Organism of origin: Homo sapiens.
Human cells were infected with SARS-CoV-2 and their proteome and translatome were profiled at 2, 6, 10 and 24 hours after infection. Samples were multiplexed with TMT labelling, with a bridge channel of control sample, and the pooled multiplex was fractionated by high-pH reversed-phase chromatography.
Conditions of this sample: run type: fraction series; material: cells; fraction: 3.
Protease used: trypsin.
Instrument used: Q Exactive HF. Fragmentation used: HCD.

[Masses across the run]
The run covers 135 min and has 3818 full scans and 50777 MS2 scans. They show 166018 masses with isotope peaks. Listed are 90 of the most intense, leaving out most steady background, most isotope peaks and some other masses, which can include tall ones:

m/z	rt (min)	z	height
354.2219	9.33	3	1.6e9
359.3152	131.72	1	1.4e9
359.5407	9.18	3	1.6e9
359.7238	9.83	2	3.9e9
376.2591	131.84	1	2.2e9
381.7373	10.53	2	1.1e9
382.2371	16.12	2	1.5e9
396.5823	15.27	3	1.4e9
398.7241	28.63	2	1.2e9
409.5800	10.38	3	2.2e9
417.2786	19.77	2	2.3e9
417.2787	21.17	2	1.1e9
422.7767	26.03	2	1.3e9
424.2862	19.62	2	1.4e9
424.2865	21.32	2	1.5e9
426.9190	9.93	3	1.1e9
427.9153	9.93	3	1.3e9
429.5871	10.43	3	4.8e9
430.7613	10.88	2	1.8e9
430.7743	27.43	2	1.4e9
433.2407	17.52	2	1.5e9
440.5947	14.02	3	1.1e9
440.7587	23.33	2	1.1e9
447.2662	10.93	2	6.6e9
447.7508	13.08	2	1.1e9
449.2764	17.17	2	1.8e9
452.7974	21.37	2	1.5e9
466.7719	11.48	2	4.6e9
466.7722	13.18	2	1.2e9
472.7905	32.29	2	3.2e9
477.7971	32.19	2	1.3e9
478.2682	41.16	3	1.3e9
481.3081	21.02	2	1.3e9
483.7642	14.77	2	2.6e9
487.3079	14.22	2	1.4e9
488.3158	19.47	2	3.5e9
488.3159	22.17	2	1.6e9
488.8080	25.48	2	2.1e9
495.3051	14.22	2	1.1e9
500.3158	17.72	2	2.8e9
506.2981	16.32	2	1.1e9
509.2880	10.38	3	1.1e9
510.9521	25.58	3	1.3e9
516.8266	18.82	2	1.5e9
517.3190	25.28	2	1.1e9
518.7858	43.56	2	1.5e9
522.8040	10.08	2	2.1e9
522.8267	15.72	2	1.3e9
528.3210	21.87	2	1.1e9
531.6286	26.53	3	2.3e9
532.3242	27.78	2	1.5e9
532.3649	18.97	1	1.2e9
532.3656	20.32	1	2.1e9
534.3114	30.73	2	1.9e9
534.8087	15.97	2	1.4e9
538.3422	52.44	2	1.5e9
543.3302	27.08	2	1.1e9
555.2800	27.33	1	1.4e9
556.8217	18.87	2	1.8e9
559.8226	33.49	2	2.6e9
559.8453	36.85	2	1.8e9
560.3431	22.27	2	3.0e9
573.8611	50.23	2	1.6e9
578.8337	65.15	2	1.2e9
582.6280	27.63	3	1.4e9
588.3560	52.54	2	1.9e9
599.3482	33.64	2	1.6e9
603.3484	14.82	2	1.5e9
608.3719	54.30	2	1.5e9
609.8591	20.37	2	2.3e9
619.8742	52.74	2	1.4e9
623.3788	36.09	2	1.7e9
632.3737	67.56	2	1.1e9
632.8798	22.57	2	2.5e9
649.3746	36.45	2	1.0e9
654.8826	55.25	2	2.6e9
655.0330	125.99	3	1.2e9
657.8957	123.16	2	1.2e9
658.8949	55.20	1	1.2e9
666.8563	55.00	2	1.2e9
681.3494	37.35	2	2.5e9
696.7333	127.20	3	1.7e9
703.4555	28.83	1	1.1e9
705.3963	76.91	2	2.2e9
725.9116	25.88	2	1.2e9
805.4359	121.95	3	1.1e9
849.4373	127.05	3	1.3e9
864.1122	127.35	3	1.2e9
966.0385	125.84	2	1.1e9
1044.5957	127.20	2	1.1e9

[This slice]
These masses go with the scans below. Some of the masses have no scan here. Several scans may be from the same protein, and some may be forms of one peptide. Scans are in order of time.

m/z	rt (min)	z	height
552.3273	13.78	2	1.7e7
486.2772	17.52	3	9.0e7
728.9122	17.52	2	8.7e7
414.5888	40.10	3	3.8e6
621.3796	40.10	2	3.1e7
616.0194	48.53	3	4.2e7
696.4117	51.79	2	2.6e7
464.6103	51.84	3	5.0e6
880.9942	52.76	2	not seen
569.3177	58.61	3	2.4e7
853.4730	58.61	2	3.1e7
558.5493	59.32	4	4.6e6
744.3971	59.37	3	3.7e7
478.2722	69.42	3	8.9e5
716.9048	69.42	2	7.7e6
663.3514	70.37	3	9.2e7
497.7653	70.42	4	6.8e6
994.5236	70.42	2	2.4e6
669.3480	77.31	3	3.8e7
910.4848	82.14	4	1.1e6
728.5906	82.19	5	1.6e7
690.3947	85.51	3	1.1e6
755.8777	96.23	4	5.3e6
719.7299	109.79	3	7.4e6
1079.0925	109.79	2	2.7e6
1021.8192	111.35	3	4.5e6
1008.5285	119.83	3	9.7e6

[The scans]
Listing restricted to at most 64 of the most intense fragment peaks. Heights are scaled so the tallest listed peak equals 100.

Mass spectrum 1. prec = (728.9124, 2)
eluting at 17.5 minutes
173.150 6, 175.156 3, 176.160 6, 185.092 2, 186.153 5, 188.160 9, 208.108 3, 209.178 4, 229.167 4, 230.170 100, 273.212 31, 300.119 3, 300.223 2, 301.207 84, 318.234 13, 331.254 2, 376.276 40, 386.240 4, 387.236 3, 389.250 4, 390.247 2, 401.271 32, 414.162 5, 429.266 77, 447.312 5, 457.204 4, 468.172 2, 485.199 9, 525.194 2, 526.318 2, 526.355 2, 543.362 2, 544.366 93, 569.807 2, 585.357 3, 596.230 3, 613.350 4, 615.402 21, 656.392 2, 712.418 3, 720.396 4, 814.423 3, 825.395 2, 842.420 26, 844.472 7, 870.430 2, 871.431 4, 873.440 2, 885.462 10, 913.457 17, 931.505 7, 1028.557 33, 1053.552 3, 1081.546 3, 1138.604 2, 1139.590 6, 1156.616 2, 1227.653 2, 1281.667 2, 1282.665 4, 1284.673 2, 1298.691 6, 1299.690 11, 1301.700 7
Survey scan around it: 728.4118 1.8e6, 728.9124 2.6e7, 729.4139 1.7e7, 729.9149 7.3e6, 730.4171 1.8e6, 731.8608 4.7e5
Candidate: (tmt)-AQPSDNAPAK(tmt)
Estimated confidence: 99%
Ion assignments: 376.276 (y1); 447.312 (y2); 544.366 (y3); 615.402 (y4); 844.472 (y6); 931.505 (y7); 1028.557 (y8); 1156.616 (y9); 301.207 (b1); 429.266 (b2); 526.318 (b3); 613.350 (b4); 842.420 (b6); 913.457 (b7); 1081.546 (b9); 526.355 (y3-H2O); 712.418 (y5-NH3); 1138.604 (y9-H2O); 1139.590 (y9-NH3); 569.807 (y9-H2O(2+)); 825.395 (b6-NH3); 273.212 (a1); 401.271 (a2); 585.357 (a4); 814.423 (a6); 885.462 (a7); 1053.552 (a9); 720.396 (prec-NH3(2+)); 185.092 (int PS); 300.119 (int PSD); 414.162 (int PSDN); 485.199 (int PSDNA); 230.170 (whole tag)

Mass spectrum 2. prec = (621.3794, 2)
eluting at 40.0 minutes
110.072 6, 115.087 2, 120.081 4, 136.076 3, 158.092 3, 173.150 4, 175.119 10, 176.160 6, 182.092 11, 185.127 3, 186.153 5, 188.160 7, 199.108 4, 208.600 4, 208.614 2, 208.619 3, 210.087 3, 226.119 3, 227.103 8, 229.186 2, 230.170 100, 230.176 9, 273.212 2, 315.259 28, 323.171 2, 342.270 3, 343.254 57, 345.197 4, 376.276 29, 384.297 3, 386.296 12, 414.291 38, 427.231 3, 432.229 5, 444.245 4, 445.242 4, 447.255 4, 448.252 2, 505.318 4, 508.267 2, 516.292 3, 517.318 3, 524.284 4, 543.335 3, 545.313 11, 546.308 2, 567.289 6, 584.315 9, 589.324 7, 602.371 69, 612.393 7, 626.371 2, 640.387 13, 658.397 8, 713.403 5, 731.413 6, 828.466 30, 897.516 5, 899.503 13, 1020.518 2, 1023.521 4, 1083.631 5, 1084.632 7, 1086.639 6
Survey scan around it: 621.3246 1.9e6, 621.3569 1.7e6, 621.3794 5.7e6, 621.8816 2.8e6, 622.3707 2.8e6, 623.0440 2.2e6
Candidate: (tmt)-LAPEPEK(tmt)
Estimated confidence: 99%
Ion assignments: 376.276 (y1); 505.318 (y2); 602.371 (y3); 731.413 (y4); 828.466 (y5); 899.503 (y6); 343.254 (b1); 414.291 (b2); 640.387 (b4); 713.403 (y4-H2O); 315.259 (a1); 386.296 (a2); 612.393 (a4); 199.108 (int PE-CO); 227.103 (int PE); 230.170 (whole tag)

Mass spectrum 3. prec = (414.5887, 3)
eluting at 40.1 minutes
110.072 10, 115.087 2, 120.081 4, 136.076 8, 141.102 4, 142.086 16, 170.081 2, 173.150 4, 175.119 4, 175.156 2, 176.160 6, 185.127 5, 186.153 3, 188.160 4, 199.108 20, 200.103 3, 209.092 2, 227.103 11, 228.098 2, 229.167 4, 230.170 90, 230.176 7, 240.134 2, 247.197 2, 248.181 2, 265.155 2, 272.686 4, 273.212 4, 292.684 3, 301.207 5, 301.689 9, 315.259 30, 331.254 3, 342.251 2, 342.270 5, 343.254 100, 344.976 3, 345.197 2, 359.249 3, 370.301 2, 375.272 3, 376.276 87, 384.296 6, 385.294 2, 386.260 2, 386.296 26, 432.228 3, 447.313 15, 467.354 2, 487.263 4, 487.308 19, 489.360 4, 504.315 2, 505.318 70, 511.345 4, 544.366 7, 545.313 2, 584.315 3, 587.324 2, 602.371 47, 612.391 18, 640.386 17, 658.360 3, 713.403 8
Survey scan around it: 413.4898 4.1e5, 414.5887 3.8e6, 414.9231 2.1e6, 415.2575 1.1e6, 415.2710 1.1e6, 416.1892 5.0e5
Same neutral mass as scan 2, in a different charge state and at about the same time. Recurring here: scan 2's b1, b4, y1, y2 and y3.
Candidate: (tmt)-LAPEPEK(tmt)
Estimated confidence: 95%
Ion assignments: 376.276 (y1); 505.318 (y2); 602.371 (y3); 301.689 (y3(2+)); 343.254 (b1); 511.345 (b3); 640.386 (b4); 359.249 (y1-NH3); 487.308 (y2-H2O); 292.684 (y3-H2O(2+)); 713.403 (y4-H2O); 315.259 (a1); 386.296 (a2); 612.391 (a4); 199.108 (int PE-CO); 209.092 (int PE-H2O); 227.103 (int PE); 230.170 (whole tag)

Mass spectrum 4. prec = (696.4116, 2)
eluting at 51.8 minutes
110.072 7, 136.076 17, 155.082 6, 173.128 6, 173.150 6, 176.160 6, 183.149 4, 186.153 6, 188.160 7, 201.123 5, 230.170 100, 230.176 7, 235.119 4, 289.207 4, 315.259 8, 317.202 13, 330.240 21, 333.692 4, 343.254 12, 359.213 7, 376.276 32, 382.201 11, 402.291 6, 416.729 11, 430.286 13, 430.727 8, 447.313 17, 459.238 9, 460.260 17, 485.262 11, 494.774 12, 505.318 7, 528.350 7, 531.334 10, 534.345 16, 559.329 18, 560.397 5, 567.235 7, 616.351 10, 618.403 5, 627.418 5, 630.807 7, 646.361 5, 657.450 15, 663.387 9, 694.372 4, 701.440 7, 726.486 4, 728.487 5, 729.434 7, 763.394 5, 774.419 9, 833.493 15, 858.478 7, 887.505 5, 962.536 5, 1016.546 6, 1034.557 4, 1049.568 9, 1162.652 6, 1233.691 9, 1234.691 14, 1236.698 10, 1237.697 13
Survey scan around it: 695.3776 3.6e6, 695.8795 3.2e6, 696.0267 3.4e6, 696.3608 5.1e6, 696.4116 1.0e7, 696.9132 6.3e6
Candidate: (tmt)-LSEGLEGTK(tmt)
Estimated confidence: 99%
Ion assignments: 376.276 (y1); 534.345 (y3); 663.387 (y4); 833.493 (y6); 962.536 (y7); 1049.568 (y8); 343.254 (b1); 430.286 (b2); 559.329 (b3); 616.351 (b4); 729.434 (b5); 858.478 (b6); 1016.546 (b8); 646.361 (y4-NH3); 315.259 (a1); 402.291 (a2); 531.334 (a3); 701.440 (a5); 230.170 (whole tag)

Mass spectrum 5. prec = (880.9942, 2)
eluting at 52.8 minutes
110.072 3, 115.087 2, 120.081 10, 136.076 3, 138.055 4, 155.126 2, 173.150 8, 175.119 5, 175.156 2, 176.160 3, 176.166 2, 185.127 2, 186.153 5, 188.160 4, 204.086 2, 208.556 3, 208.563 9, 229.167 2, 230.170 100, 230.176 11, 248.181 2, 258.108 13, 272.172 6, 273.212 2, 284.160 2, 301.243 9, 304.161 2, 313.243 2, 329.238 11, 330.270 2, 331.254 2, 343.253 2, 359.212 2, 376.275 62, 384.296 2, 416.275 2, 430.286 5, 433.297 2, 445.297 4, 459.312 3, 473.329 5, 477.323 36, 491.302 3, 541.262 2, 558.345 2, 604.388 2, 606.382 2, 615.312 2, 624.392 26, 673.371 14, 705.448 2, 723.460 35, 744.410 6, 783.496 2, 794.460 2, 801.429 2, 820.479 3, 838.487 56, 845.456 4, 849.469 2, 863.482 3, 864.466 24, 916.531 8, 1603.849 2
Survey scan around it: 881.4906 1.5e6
Candidate: (tmt)-VTQDATPGSALDK(tmt)
Estimated confidence: 99%
Ion assignments: 376.275 (y1); 491.302 (y2); 604.388 (y3); 916.531 (y7); 329.238 (b1); 430.286 (b2); 558.345 (b3); 673.371 (b4); 744.410 (b5); 845.456 (b6); 301.243 (a1); 541.262 (int PGSALD); 230.170 (whole tag)

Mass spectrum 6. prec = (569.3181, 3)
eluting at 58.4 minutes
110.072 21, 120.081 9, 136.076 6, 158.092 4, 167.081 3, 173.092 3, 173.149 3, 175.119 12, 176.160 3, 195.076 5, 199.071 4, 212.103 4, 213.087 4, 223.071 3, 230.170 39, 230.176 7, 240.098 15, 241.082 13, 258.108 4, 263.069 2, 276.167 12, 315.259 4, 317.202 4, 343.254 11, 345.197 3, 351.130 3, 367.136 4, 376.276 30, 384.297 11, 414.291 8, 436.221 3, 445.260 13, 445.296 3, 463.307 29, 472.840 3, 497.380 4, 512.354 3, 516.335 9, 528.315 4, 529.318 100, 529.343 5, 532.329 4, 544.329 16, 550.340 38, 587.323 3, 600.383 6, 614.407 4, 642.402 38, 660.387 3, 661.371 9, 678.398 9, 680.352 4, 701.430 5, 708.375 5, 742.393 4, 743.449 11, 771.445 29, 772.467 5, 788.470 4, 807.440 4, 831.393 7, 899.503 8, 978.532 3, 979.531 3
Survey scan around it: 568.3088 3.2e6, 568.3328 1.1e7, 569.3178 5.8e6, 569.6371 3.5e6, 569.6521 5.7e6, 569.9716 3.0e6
Candidate: (tmt)-LADLEQEQSSK(tmt)
Estimated confidence: 99%
Ion assignments: 376.276 (y1); 463.307 (y2); 550.340 (y3); 678.398 (y4); 807.440 (y5); 343.254 (b1); 414.291 (b2); 529.318 (b3); 642.402 (b4); 771.445 (b5); 899.503 (b6); 445.296 (y2-H2O); 532.329 (y3-H2O); 660.387 (y4-H2O); 661.371 (y4-NH3); 315.259 (a1); 614.407 (a4); 743.449 (a5); 240.098 (int EQ-H2O); 258.108 (int EQ); 230.170 (whole tag)

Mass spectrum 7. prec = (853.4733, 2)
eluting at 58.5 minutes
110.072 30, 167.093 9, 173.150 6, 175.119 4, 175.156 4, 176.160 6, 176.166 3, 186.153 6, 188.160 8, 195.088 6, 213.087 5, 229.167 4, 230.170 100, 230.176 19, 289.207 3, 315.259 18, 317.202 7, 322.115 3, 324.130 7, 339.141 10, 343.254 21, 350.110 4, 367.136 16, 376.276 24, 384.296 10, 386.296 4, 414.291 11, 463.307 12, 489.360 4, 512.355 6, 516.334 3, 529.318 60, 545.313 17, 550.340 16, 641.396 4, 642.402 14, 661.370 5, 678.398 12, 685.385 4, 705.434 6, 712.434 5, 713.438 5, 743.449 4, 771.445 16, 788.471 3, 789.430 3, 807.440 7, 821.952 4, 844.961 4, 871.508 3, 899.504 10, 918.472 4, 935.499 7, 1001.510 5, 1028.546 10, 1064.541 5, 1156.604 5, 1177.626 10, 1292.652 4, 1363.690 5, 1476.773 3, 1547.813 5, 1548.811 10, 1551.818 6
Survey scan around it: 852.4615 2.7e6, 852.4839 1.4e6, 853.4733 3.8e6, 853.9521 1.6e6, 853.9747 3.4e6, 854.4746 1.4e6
Same neutral mass as scan 6, in a different charge state and at about the same time. Shared peaks include that scan's b4, b5, b6, y1, y2, y3, y4 and y5.
Candidate: (tmt)-LADLEQEQSSK(tmt)
Estimated confidence: 99%
Ion assignments: 376.276 (y1); 463.307 (y2); 550.340 (y3); 678.398 (y4); 807.440 (y5); 935.499 (y6); 1064.541 (y7); 1177.626 (y8); 1292.652 (y9); 1363.690 (y10); 343.254 (b1); 414.291 (b2); 529.318 (b3); 642.402 (b4); 771.445 (b5); 899.504 (b6); 1028.546 (b7); 1156.604 (b8); 661.370 (y4-NH3); 789.430 (y5-H2O); 918.472 (y6-NH3); 315.259 (a1); 386.296 (a2); 743.449 (a5); 871.508 (a6); 844.961 (prec-NH3(2+)); 230.170 (whole tag)

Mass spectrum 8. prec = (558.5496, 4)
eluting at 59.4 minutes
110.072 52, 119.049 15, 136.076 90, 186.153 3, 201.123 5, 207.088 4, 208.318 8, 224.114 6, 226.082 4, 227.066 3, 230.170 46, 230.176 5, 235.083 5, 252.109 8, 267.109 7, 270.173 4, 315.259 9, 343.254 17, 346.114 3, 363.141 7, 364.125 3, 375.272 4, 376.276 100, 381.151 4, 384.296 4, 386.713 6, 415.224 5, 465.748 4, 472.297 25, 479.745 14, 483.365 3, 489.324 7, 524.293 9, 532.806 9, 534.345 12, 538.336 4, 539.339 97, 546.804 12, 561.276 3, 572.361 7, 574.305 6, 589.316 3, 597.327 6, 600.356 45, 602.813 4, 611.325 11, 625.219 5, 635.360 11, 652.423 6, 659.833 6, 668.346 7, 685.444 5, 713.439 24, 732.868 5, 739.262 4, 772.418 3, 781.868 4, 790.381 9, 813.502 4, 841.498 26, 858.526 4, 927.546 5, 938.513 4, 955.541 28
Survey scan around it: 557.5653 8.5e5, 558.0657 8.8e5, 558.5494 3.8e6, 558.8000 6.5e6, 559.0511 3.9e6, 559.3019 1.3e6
Candidate: (tmt)-IEQLQNHENEDIYK(tmt)
Estimated confidence: 99%
Ion assignments: 376.276 (y1); 539.339 (y2); 270.173 (y2(2+)); 652.423 (y3); 343.254 (b1); 472.297 (b2); 600.356 (b3); 713.439 (b4); 841.498 (b5); 955.541 (b6); 546.804 (b7(2+)); 611.325 (b8(2+)); 668.346 (b9(2+)); 732.868 (b10(2+)); 790.381 (b11(2+)); 938.513 (b6-NH3); 602.813 (b8-NH3(2+)); 659.833 (b9-NH3(2+)); 781.868 (b11-NH3(2+)); 315.259 (a1); 572.361 (a3); 685.444 (a4); 813.502 (a5); 927.546 (a6); 224.114 (int NH-CO); 252.109 (int NH); 267.109 (int HE); 363.141 (int NHE-H2O); 381.151 (int NHE); 110.072 (Imm-H); 136.076 (Imm-Y); 230.170 (whole tag)

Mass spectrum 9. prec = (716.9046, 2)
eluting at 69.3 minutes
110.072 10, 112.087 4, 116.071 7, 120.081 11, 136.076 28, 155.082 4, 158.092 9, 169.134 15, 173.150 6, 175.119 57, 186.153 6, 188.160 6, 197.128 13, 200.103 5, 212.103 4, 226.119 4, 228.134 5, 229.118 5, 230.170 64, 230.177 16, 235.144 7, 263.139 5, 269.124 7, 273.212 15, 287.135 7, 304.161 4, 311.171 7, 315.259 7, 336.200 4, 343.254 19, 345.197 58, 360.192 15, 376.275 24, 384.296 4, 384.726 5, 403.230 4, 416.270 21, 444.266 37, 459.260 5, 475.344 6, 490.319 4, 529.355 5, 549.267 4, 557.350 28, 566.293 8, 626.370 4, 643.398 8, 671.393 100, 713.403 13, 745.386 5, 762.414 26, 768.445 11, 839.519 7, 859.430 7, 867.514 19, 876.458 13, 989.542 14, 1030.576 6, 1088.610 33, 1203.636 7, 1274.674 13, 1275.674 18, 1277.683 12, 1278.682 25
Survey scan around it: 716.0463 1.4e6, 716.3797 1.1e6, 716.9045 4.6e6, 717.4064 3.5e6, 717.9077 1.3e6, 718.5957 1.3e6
Candidate: (tmt)-DVLNPVYVER
Estimated confidence: 99%
Ion assignments: 175.119 (y1); 304.161 (y2); 403.230 (y3); 566.293 (y4); 762.414 (y6); 876.458 (y7); 989.542 (y8); 1088.610 (y9); 345.197 (b1); 444.266 (b2); 557.350 (b3); 671.393 (b4); 768.445 (b5); 867.514 (b6); 1030.576 (b7); 158.092 (y1-NH3); 287.135 (y2-NH3); 549.267 (y4-NH3); 745.386 (y6-NH3); 859.430 (y7-NH3); 416.270 (a2); 529.355 (a3); 643.398 (a4); 839.519 (a6); 169.134 (int PV-CO); 197.128 (int PV); 212.103 (int NP); 228.134 (int LN); 229.118 (int VE); 235.144 (int VY-CO); 263.139 (int VY); 311.171 (int NPV); 360.192 (int PVY); 459.260 (int PVYV); 112.087 (Imm-R-NH3); 136.076 (Imm-Y); 230.170 (whole tag)

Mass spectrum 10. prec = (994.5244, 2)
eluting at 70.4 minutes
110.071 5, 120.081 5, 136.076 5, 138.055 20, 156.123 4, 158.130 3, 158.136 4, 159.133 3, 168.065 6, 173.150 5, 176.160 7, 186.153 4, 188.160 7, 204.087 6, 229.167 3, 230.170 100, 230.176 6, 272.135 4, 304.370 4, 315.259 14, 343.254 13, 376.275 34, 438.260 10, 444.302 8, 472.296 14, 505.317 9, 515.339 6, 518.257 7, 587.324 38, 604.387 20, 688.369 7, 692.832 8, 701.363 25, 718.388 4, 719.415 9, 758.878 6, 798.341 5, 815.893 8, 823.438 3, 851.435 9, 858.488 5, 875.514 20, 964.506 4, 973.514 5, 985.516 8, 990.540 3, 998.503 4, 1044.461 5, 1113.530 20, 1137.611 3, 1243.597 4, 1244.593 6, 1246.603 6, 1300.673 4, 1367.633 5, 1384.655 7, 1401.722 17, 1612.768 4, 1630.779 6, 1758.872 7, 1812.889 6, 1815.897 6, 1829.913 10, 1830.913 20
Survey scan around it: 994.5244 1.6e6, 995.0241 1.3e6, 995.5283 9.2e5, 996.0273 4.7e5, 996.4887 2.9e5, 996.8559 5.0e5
Candidate: (tmt)-LEDTYFDRDVEK(tmt)
Estimated confidence: 99%
Ion assignments: 376.275 (y1); 505.317 (y2); 604.387 (y3); 719.415 (y4); 875.514 (y5); 990.540 (y6); 1137.611 (y7); 1300.673 (y8); 1401.722 (y9); 701.363 (y9(2+)); 758.878 (y10(2+)); 343.254 (b1); 472.296 (b2); 587.324 (b3); 688.369 (b4); 851.435 (b5); 998.503 (b6); 1113.530 (b7); 1384.655 (b9); 692.832 (b9(2+)); 1612.768 (b11); 858.488 (y5-NH3); 973.514 (y6-NH3); 1367.633 (b9-NH3); 315.259 (a1); 444.302 (a2); 823.438 (a5); 985.516 (prec-H2O(2+)); 272.135 (int DR); 120.081 (Imm-F); 136.076 (Imm-Y); 230.170 (whole tag)

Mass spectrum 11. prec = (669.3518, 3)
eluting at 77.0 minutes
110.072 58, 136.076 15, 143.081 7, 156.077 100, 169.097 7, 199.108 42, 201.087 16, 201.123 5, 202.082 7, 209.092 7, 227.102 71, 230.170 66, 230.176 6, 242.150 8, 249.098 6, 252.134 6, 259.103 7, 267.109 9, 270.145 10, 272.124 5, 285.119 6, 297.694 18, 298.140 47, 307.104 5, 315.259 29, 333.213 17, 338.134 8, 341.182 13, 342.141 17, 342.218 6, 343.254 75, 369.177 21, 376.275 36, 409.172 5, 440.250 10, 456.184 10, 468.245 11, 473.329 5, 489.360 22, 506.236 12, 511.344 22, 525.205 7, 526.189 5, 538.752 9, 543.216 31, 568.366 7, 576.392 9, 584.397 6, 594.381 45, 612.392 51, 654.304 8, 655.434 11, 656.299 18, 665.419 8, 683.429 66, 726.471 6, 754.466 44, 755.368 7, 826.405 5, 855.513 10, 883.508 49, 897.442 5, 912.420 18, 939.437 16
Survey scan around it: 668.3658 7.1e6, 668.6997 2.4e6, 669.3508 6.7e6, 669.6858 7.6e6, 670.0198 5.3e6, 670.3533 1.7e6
Candidate: (tmt)-LPATAAEPEAAVISNGEH
Estimated confidence: 99%
Ion assignments: 156.077 (y1); 285.119 (y2); 342.141 (y3); 456.184 (y4); 543.216 (y5); 656.299 (y6); 755.368 (y7); 826.405 (y8); 897.442 (y9); 343.254 (b1); 511.344 (b3); 612.392 (b4); 683.429 (b5); 754.466 (b6); 883.508 (b7); 267.109 (y2-H2O); 525.205 (y5-H2O); 526.189 (y5-NH3); 594.381 (b4-H2O); 665.419 (b5-H2O); 315.259 (a1); 584.397 (a4); 655.434 (a5); 726.471 (a6); 855.513 (a7); 143.081 (int AA); 169.097 (int PA); 199.108 (int EP-CO); 201.087 (int AE); 201.123 (int IS); 202.082 (int SN); 209.092 (int EP-H2O); 227.102 (int EP); 242.150 (int AAV); 252.134 (int PAT-H2O); 259.103 (int SNG); 270.145 (int PAT); 272.124 (int AAE); 298.140 (int AEP); 341.182 (int PATA); 369.177 (int AAEP); 468.245 (int PEAAV); 110.072 (Imm-H); 230.170 (whole tag)

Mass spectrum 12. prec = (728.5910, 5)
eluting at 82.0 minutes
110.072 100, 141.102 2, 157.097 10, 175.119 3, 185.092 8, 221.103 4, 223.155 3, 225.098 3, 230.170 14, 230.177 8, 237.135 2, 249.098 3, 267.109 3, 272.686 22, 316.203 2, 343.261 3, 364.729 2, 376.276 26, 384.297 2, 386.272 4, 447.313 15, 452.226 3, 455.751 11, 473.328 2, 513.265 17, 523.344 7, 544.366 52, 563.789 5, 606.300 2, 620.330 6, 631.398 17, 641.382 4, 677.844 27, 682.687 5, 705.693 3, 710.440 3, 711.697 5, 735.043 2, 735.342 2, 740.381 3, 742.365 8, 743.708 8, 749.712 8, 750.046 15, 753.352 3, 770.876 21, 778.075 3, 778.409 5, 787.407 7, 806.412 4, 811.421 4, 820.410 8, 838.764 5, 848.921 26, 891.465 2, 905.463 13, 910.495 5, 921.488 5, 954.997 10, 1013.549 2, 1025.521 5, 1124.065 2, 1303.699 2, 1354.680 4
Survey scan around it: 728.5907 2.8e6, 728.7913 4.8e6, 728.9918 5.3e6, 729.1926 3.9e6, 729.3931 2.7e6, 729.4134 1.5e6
Candidate: (tmt)-RPTPNDDTLDEGVGLVHSNIATEHIPSPAK(tmt)
Estimated confidence: 99%
Ion assignments: 376.276 (y1); 447.313 (y2); 544.366 (y3); 272.686 (y3(2+)); 631.398 (y4); 316.203 (y4(2+)); 364.729 (y5(2+)); 386.272 (b1); 910.495 (b6); 455.751 (b6(2+)); 1025.521 (b7); 513.265 (b7(2+)); 563.789 (b8(2+)); 620.330 (b9(2+)); 1354.680 (b10); 677.844 (b10(2+)); 742.365 (b11(2+)); 770.876 (b12(2+)); 820.410 (b13(2+)); 848.921 (b14(2+)); 905.463 (b15(2+)); 954.997 (b16(2+)); 682.687 (b17(3+)); 711.697 (b18(3+)); 1124.065 (b19(2+)); 749.712 (b19(3+)); 787.407 (b20(3+)); 710.440 (y5-H2O); 157.097 (int GV); 185.092 (int PS); 225.098 (int HS); 237.135 (int VH); 249.098 (int EH-H2O); 267.109 (int EH); 452.226 (int HSNI); 110.072 (Imm-H); 230.170 (whole tag); 750.046 (b19(3+) M+1)

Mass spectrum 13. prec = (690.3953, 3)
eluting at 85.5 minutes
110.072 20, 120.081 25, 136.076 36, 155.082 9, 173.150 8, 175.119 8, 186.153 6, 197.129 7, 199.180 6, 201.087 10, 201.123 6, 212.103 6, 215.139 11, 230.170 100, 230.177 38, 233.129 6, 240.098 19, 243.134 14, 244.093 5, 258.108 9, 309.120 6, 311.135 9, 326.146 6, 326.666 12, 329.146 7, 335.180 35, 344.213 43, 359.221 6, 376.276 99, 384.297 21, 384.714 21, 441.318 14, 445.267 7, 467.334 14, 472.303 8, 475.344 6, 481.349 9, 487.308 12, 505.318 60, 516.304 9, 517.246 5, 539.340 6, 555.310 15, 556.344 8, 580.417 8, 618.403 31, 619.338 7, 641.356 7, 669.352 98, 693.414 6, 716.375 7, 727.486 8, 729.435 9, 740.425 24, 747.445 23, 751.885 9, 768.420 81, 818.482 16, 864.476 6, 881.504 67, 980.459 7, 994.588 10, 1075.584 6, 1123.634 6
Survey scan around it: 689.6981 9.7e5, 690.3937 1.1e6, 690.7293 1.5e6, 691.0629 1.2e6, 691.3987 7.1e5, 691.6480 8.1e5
Candidate: (tmt)-NPNNVLIEQAELEK(tmt)
Estimated confidence: 99%
Ion assignments: 376.276 (y1); 505.318 (y2); 618.403 (y3); 747.445 (y4); 818.482 (y5); 1075.584 (y7); 344.213 (b1); 555.310 (b3); 669.352 (b4); 768.420 (b5); 881.504 (b6); 994.588 (b7); 1123.634 (b8); 487.308 (y2-H2O); 729.435 (y4-H2O); 864.476 (b6-NH3); 641.356 (a4); 740.425 (a5); 201.087 (int AE); 212.103 (int PN); 215.139 (int IE-CO); 240.098 (int EQ-H2O); 243.134 (int IE); 258.108 (int EQ); 311.135 (int EQA-H2O); 326.146 (int PNN); 329.146 (int EQA); 230.170 (whole tag)

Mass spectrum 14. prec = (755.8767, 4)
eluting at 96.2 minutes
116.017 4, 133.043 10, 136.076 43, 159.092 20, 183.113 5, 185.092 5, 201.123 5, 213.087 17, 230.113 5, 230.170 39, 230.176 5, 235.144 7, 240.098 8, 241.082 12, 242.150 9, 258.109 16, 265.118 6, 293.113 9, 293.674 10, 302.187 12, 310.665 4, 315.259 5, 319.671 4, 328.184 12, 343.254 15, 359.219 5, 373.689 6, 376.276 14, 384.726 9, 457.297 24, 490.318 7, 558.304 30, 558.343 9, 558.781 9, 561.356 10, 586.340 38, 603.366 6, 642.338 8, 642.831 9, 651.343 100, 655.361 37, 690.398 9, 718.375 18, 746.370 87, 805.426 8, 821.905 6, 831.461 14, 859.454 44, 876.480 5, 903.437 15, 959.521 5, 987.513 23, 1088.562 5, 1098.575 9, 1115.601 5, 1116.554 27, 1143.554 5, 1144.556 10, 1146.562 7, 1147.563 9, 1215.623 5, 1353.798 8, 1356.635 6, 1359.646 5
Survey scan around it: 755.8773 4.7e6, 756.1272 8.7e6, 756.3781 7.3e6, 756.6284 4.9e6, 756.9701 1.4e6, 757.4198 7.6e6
Candidate: (tmt)-LNEC(cam)LQEVYEPDWPGRDEANK(tmt)
Estimated confidence: 99%
Ion assignments: 376.276 (y1); 490.318 (y2); 561.356 (y3); 690.398 (y4); 805.426 (y5); 1115.601 (y8); 558.304 (y8(2+)); 651.343 (y9(2+)); 821.905 (y12(2+)); 903.437 (y13(2+)); 343.254 (b1); 457.297 (b2); 586.340 (b3); 746.370 (b4); 859.454 (b5); 987.513 (b6); 1116.554 (b7); 1215.623 (b8); 1098.575 (y8-NH3); 642.338 (y9-H2O(2+)); 642.831 (y9-NH3(2+)); 315.259 (a1); 558.343 (a3); 718.375 (a4); 831.461 (a5); 959.521 (a6); 1088.562 (a7); 185.092 (int PD-CO); 213.087 (int PD); 230.113 (int QE-CO); 240.098 (int QE-H2O); 242.150 (int LQ); 258.109 (int QE); 265.118 (int YE-CO); 293.113 (int YE); 133.043 (Imm-C(cam)); 136.076 (Imm-Y); 159.092 (Imm-W); 230.170 (whole tag)

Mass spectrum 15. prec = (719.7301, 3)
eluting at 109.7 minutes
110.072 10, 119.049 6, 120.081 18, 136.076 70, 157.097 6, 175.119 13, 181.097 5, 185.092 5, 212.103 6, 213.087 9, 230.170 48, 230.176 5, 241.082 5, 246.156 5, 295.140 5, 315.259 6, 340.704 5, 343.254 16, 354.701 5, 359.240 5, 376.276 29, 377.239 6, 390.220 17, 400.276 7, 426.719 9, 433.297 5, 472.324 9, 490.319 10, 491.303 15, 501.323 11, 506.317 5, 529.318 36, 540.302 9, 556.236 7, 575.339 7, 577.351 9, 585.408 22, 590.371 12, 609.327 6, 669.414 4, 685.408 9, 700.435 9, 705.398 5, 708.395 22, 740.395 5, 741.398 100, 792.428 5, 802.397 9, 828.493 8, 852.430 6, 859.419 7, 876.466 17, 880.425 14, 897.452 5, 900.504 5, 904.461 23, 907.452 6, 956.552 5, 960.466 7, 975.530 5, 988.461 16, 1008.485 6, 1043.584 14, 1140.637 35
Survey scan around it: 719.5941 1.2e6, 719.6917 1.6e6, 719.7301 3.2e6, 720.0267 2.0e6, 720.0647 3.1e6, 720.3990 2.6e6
Candidate: (tmt)-LGEPDYIPSQQDILLAR
Estimated confidence: 99%
Ion assignments: 175.119 (y1); 246.156 (y2); 359.240 (y3); 472.324 (y4); 585.408 (y5); 700.435 (y6); 828.493 (y7); 956.552 (y8); 1043.584 (y9); 1140.637 (y10); 343.254 (b1); 400.276 (b2); 529.318 (b3); 741.398 (b5); 904.461 (b6); 315.259 (a1); 501.323 (a3); 876.466 (a6); 157.097 (int PS-CO); 185.092 (int PS); 213.087 (int PD); 556.236 (int PSQQD); 136.076 (Imm-Y); 230.170 (whole tag)

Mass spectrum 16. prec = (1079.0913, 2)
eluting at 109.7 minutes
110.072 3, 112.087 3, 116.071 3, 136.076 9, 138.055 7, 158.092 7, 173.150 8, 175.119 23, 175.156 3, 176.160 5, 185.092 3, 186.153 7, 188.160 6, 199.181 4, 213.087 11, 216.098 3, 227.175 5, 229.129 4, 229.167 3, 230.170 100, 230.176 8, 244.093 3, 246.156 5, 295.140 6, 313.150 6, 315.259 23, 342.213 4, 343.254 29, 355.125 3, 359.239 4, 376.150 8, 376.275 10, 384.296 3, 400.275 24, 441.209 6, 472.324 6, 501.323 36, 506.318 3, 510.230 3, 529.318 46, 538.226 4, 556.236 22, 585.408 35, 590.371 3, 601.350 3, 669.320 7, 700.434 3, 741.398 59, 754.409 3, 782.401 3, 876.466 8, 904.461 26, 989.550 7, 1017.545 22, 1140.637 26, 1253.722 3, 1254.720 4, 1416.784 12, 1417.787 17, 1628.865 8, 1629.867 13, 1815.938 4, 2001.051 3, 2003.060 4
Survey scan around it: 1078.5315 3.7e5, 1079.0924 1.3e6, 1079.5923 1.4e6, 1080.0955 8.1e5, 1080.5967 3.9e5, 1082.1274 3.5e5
Same neutral mass as scan 15, at another charge and at about the same time. Shared peaks include that scan's b6, y1, y2, y3, y4, y5, y6 and y10.
Candidate: (tmt)-LGEPDYIPSQQDILLAR
Estimated confidence: 99%
Ion assignments: 175.119 (y1); 246.156 (y2); 359.239 (y3); 472.324 (y4); 585.408 (y5); 700.434 (y6); 1140.637 (y10); 1253.722 (y11); 1416.784 (y12); 1628.865 (y14); 343.254 (b1); 400.275 (b2); 529.318 (b3); 741.398 (b5); 904.461 (b6); 1017.545 (b7); 158.092 (y1-NH3); 229.129 (y2-NH3); 342.213 (y3-NH3); 315.259 (a1); 501.323 (a3); 876.466 (a6); 989.550 (a7); 185.092 (int PS); 199.181 (int IL-CO); 213.087 (int PD); 216.098 (int SQ); 227.175 (int IL); 244.093 (int QD); 295.140 (int PSQ-H2O); 313.150 (int PSQ); 376.150 (int PDY); 441.209 (int PSQQ); 556.236 (int PSQQD); 669.320 (int PSQQDI); 112.087 (Imm-R-NH3); 136.076 (Imm-Y); 230.170 (whole tag); 1254.720 (y11 M+1); 1417.787 (y12 M+1); 1629.867 (y14 M+1)

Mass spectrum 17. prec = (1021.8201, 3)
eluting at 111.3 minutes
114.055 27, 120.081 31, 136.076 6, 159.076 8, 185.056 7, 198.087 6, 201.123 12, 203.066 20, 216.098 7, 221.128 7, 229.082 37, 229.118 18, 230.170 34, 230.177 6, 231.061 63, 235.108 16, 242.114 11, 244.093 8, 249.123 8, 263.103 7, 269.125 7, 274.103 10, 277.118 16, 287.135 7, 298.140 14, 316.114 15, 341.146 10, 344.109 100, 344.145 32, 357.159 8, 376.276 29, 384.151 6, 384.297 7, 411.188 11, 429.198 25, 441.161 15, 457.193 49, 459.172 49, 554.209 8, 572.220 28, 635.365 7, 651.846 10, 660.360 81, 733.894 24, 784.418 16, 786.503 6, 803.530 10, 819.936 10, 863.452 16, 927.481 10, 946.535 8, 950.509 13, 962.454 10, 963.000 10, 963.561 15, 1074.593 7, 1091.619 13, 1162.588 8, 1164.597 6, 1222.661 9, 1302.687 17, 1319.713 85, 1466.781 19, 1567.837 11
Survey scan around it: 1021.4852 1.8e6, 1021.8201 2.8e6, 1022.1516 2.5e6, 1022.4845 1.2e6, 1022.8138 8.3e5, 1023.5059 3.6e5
Candidate: (ac)-ADEIDFTTGDAGASSTYPMQC(cam)SALRK(tmt)
Estimated confidence: 90%
Ion assignments: 376.276 (y1); 803.530 (y5); 963.561 (y6); 1091.619 (y7); 1222.661 (y8); 1319.713 (y9); 660.360 (y9(2+)); 114.055 (b1); 229.082 (b2); 786.503 (y5-NH3); 946.535 (y6-NH3); 1074.593 (y7-NH3); 1302.687 (y9-NH3); 651.846 (y9-NH3(2+)); 198.087 (int GAS-H2O); 216.098 (int GAS); 244.093 (int GDA); 274.103 (int TGD); 287.135 (int AGAS); 357.159 (int PMQ); 120.081 (Imm-F); 136.076 (Imm-Y); 230.170 (whole tag)

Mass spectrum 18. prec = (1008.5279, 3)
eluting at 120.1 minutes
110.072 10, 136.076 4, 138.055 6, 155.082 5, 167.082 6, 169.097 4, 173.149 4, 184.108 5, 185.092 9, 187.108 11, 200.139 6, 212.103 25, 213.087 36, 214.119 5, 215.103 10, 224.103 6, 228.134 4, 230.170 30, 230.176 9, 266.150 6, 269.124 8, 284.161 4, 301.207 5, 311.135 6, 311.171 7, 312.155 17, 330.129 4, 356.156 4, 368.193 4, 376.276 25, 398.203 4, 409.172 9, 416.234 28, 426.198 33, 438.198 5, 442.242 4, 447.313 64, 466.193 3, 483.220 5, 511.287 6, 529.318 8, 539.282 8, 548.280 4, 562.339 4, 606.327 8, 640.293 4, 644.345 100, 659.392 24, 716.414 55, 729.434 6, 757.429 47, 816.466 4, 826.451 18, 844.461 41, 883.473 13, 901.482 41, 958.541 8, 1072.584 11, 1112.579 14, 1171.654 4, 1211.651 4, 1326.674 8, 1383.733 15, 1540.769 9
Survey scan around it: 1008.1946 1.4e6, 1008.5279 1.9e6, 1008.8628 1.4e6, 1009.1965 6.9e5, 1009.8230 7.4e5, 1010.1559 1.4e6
Candidate: no peptide assigned

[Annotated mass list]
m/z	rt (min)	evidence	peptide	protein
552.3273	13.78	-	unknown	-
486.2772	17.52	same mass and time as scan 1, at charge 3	(tmt)-AQPSDNAPAK(tmt)	BIN1
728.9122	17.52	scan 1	(tmt)-AQPSDNAPAK(tmt)	BIN1
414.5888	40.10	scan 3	(tmt)-LAPEPEK(tmt)	SARG
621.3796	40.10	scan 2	(tmt)-LAPEPEK(tmt)	SARG
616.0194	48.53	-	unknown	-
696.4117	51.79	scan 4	(tmt)-LSEGLEGTK(tmt)	EARS2
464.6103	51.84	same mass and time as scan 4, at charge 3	(tmt)-LSEGLEGTK(tmt)	EARS2
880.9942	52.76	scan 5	(tmt)-VTQDATPGSALDK(tmt)	HMGCS1
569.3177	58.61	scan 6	(tmt)-LADLEQEQSSK(tmt)	SARG
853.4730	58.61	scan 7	(tmt)-LADLEQEQSSK(tmt)	SARG
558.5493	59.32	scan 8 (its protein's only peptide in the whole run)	(tmt)-IEQLQNHENEDIYK(tmt)	KPNA4 (rests on one peptide)
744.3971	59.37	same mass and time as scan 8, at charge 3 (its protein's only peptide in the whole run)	(tmt)-IEQLQNHENEDIYK(tmt)	KPNA4 (rests on one peptide)
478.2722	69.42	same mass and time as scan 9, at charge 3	(tmt)-DVLNPVYVER	EARS2
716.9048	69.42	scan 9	(tmt)-DVLNPVYVER	EARS2
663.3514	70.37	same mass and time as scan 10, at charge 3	(tmt)-LEDTYFDRDVEK(tmt)	HMGCS1
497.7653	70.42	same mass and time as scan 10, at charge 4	(tmt)-LEDTYFDRDVEK(tmt)	HMGCS1
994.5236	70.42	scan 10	(tmt)-LEDTYFDRDVEK(tmt)	HMGCS1
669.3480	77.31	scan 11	(tmt)-LPATAAEPEAAVISNGEH	HMGCS1
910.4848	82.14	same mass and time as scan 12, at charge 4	(tmt)-RPTPNDDTLDEGVGLVHSNIATEHIPSPAK(tmt)	HMGCS1
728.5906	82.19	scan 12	(tmt)-RPTPNDDTLDEGVGLVHSNIATEHIPSPAK(tmt)	HMGCS1
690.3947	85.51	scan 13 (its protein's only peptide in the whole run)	(tmt)-NPNNVLIEQAELEK(tmt)	ERICH1 (rests on one peptide)
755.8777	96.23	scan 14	(tmt)-LNEC(cam)LQEVYEPDWPGRDEANK(tmt)	BIN1
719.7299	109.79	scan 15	(tmt)-LGEPDYIPSQQDILLAR	GNA13
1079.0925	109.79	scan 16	(tmt)-LGEPDYIPSQQDILLAR	GNA13
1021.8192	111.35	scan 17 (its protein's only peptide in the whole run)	(ac)-ADEIDFTTGDAGASSTYPMQC(cam)SALRK(tmt)	EIF5A2 (rests on one peptide)
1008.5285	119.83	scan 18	unknown	-

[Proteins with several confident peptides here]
- Scans 1 and 14: 2 peptides of Myc box-dependent-interacting protein 1 (BIN1, O00499). These scans cover residues 82-102 and 283-292 of its 593 residues.
- Scans 2, 3, 6 and 7: 2 peptides of Specifically androgen-regulated gene protein (SARG, Q9BW04). These scans cover residues 164-170 and 547-557 of its 601 residues.
- Scans 4 and 9: 2 peptides of Nondiscriminating glutamyl-tRNA synthetase EARS2, mitochondrial (EARS2, Q5JPH6). These scans cover residues 392-401 and 472-480 of its 523 residues.
- Scans 5, 10, 11 and 12: 4 peptides of Hydroxymethylglutaryl-CoA synthase, cytoplasmic (HMGCS1, Q01581). These scans cover residues 306-317, 388-400, 469-498 and 503-520 of its 520 residues.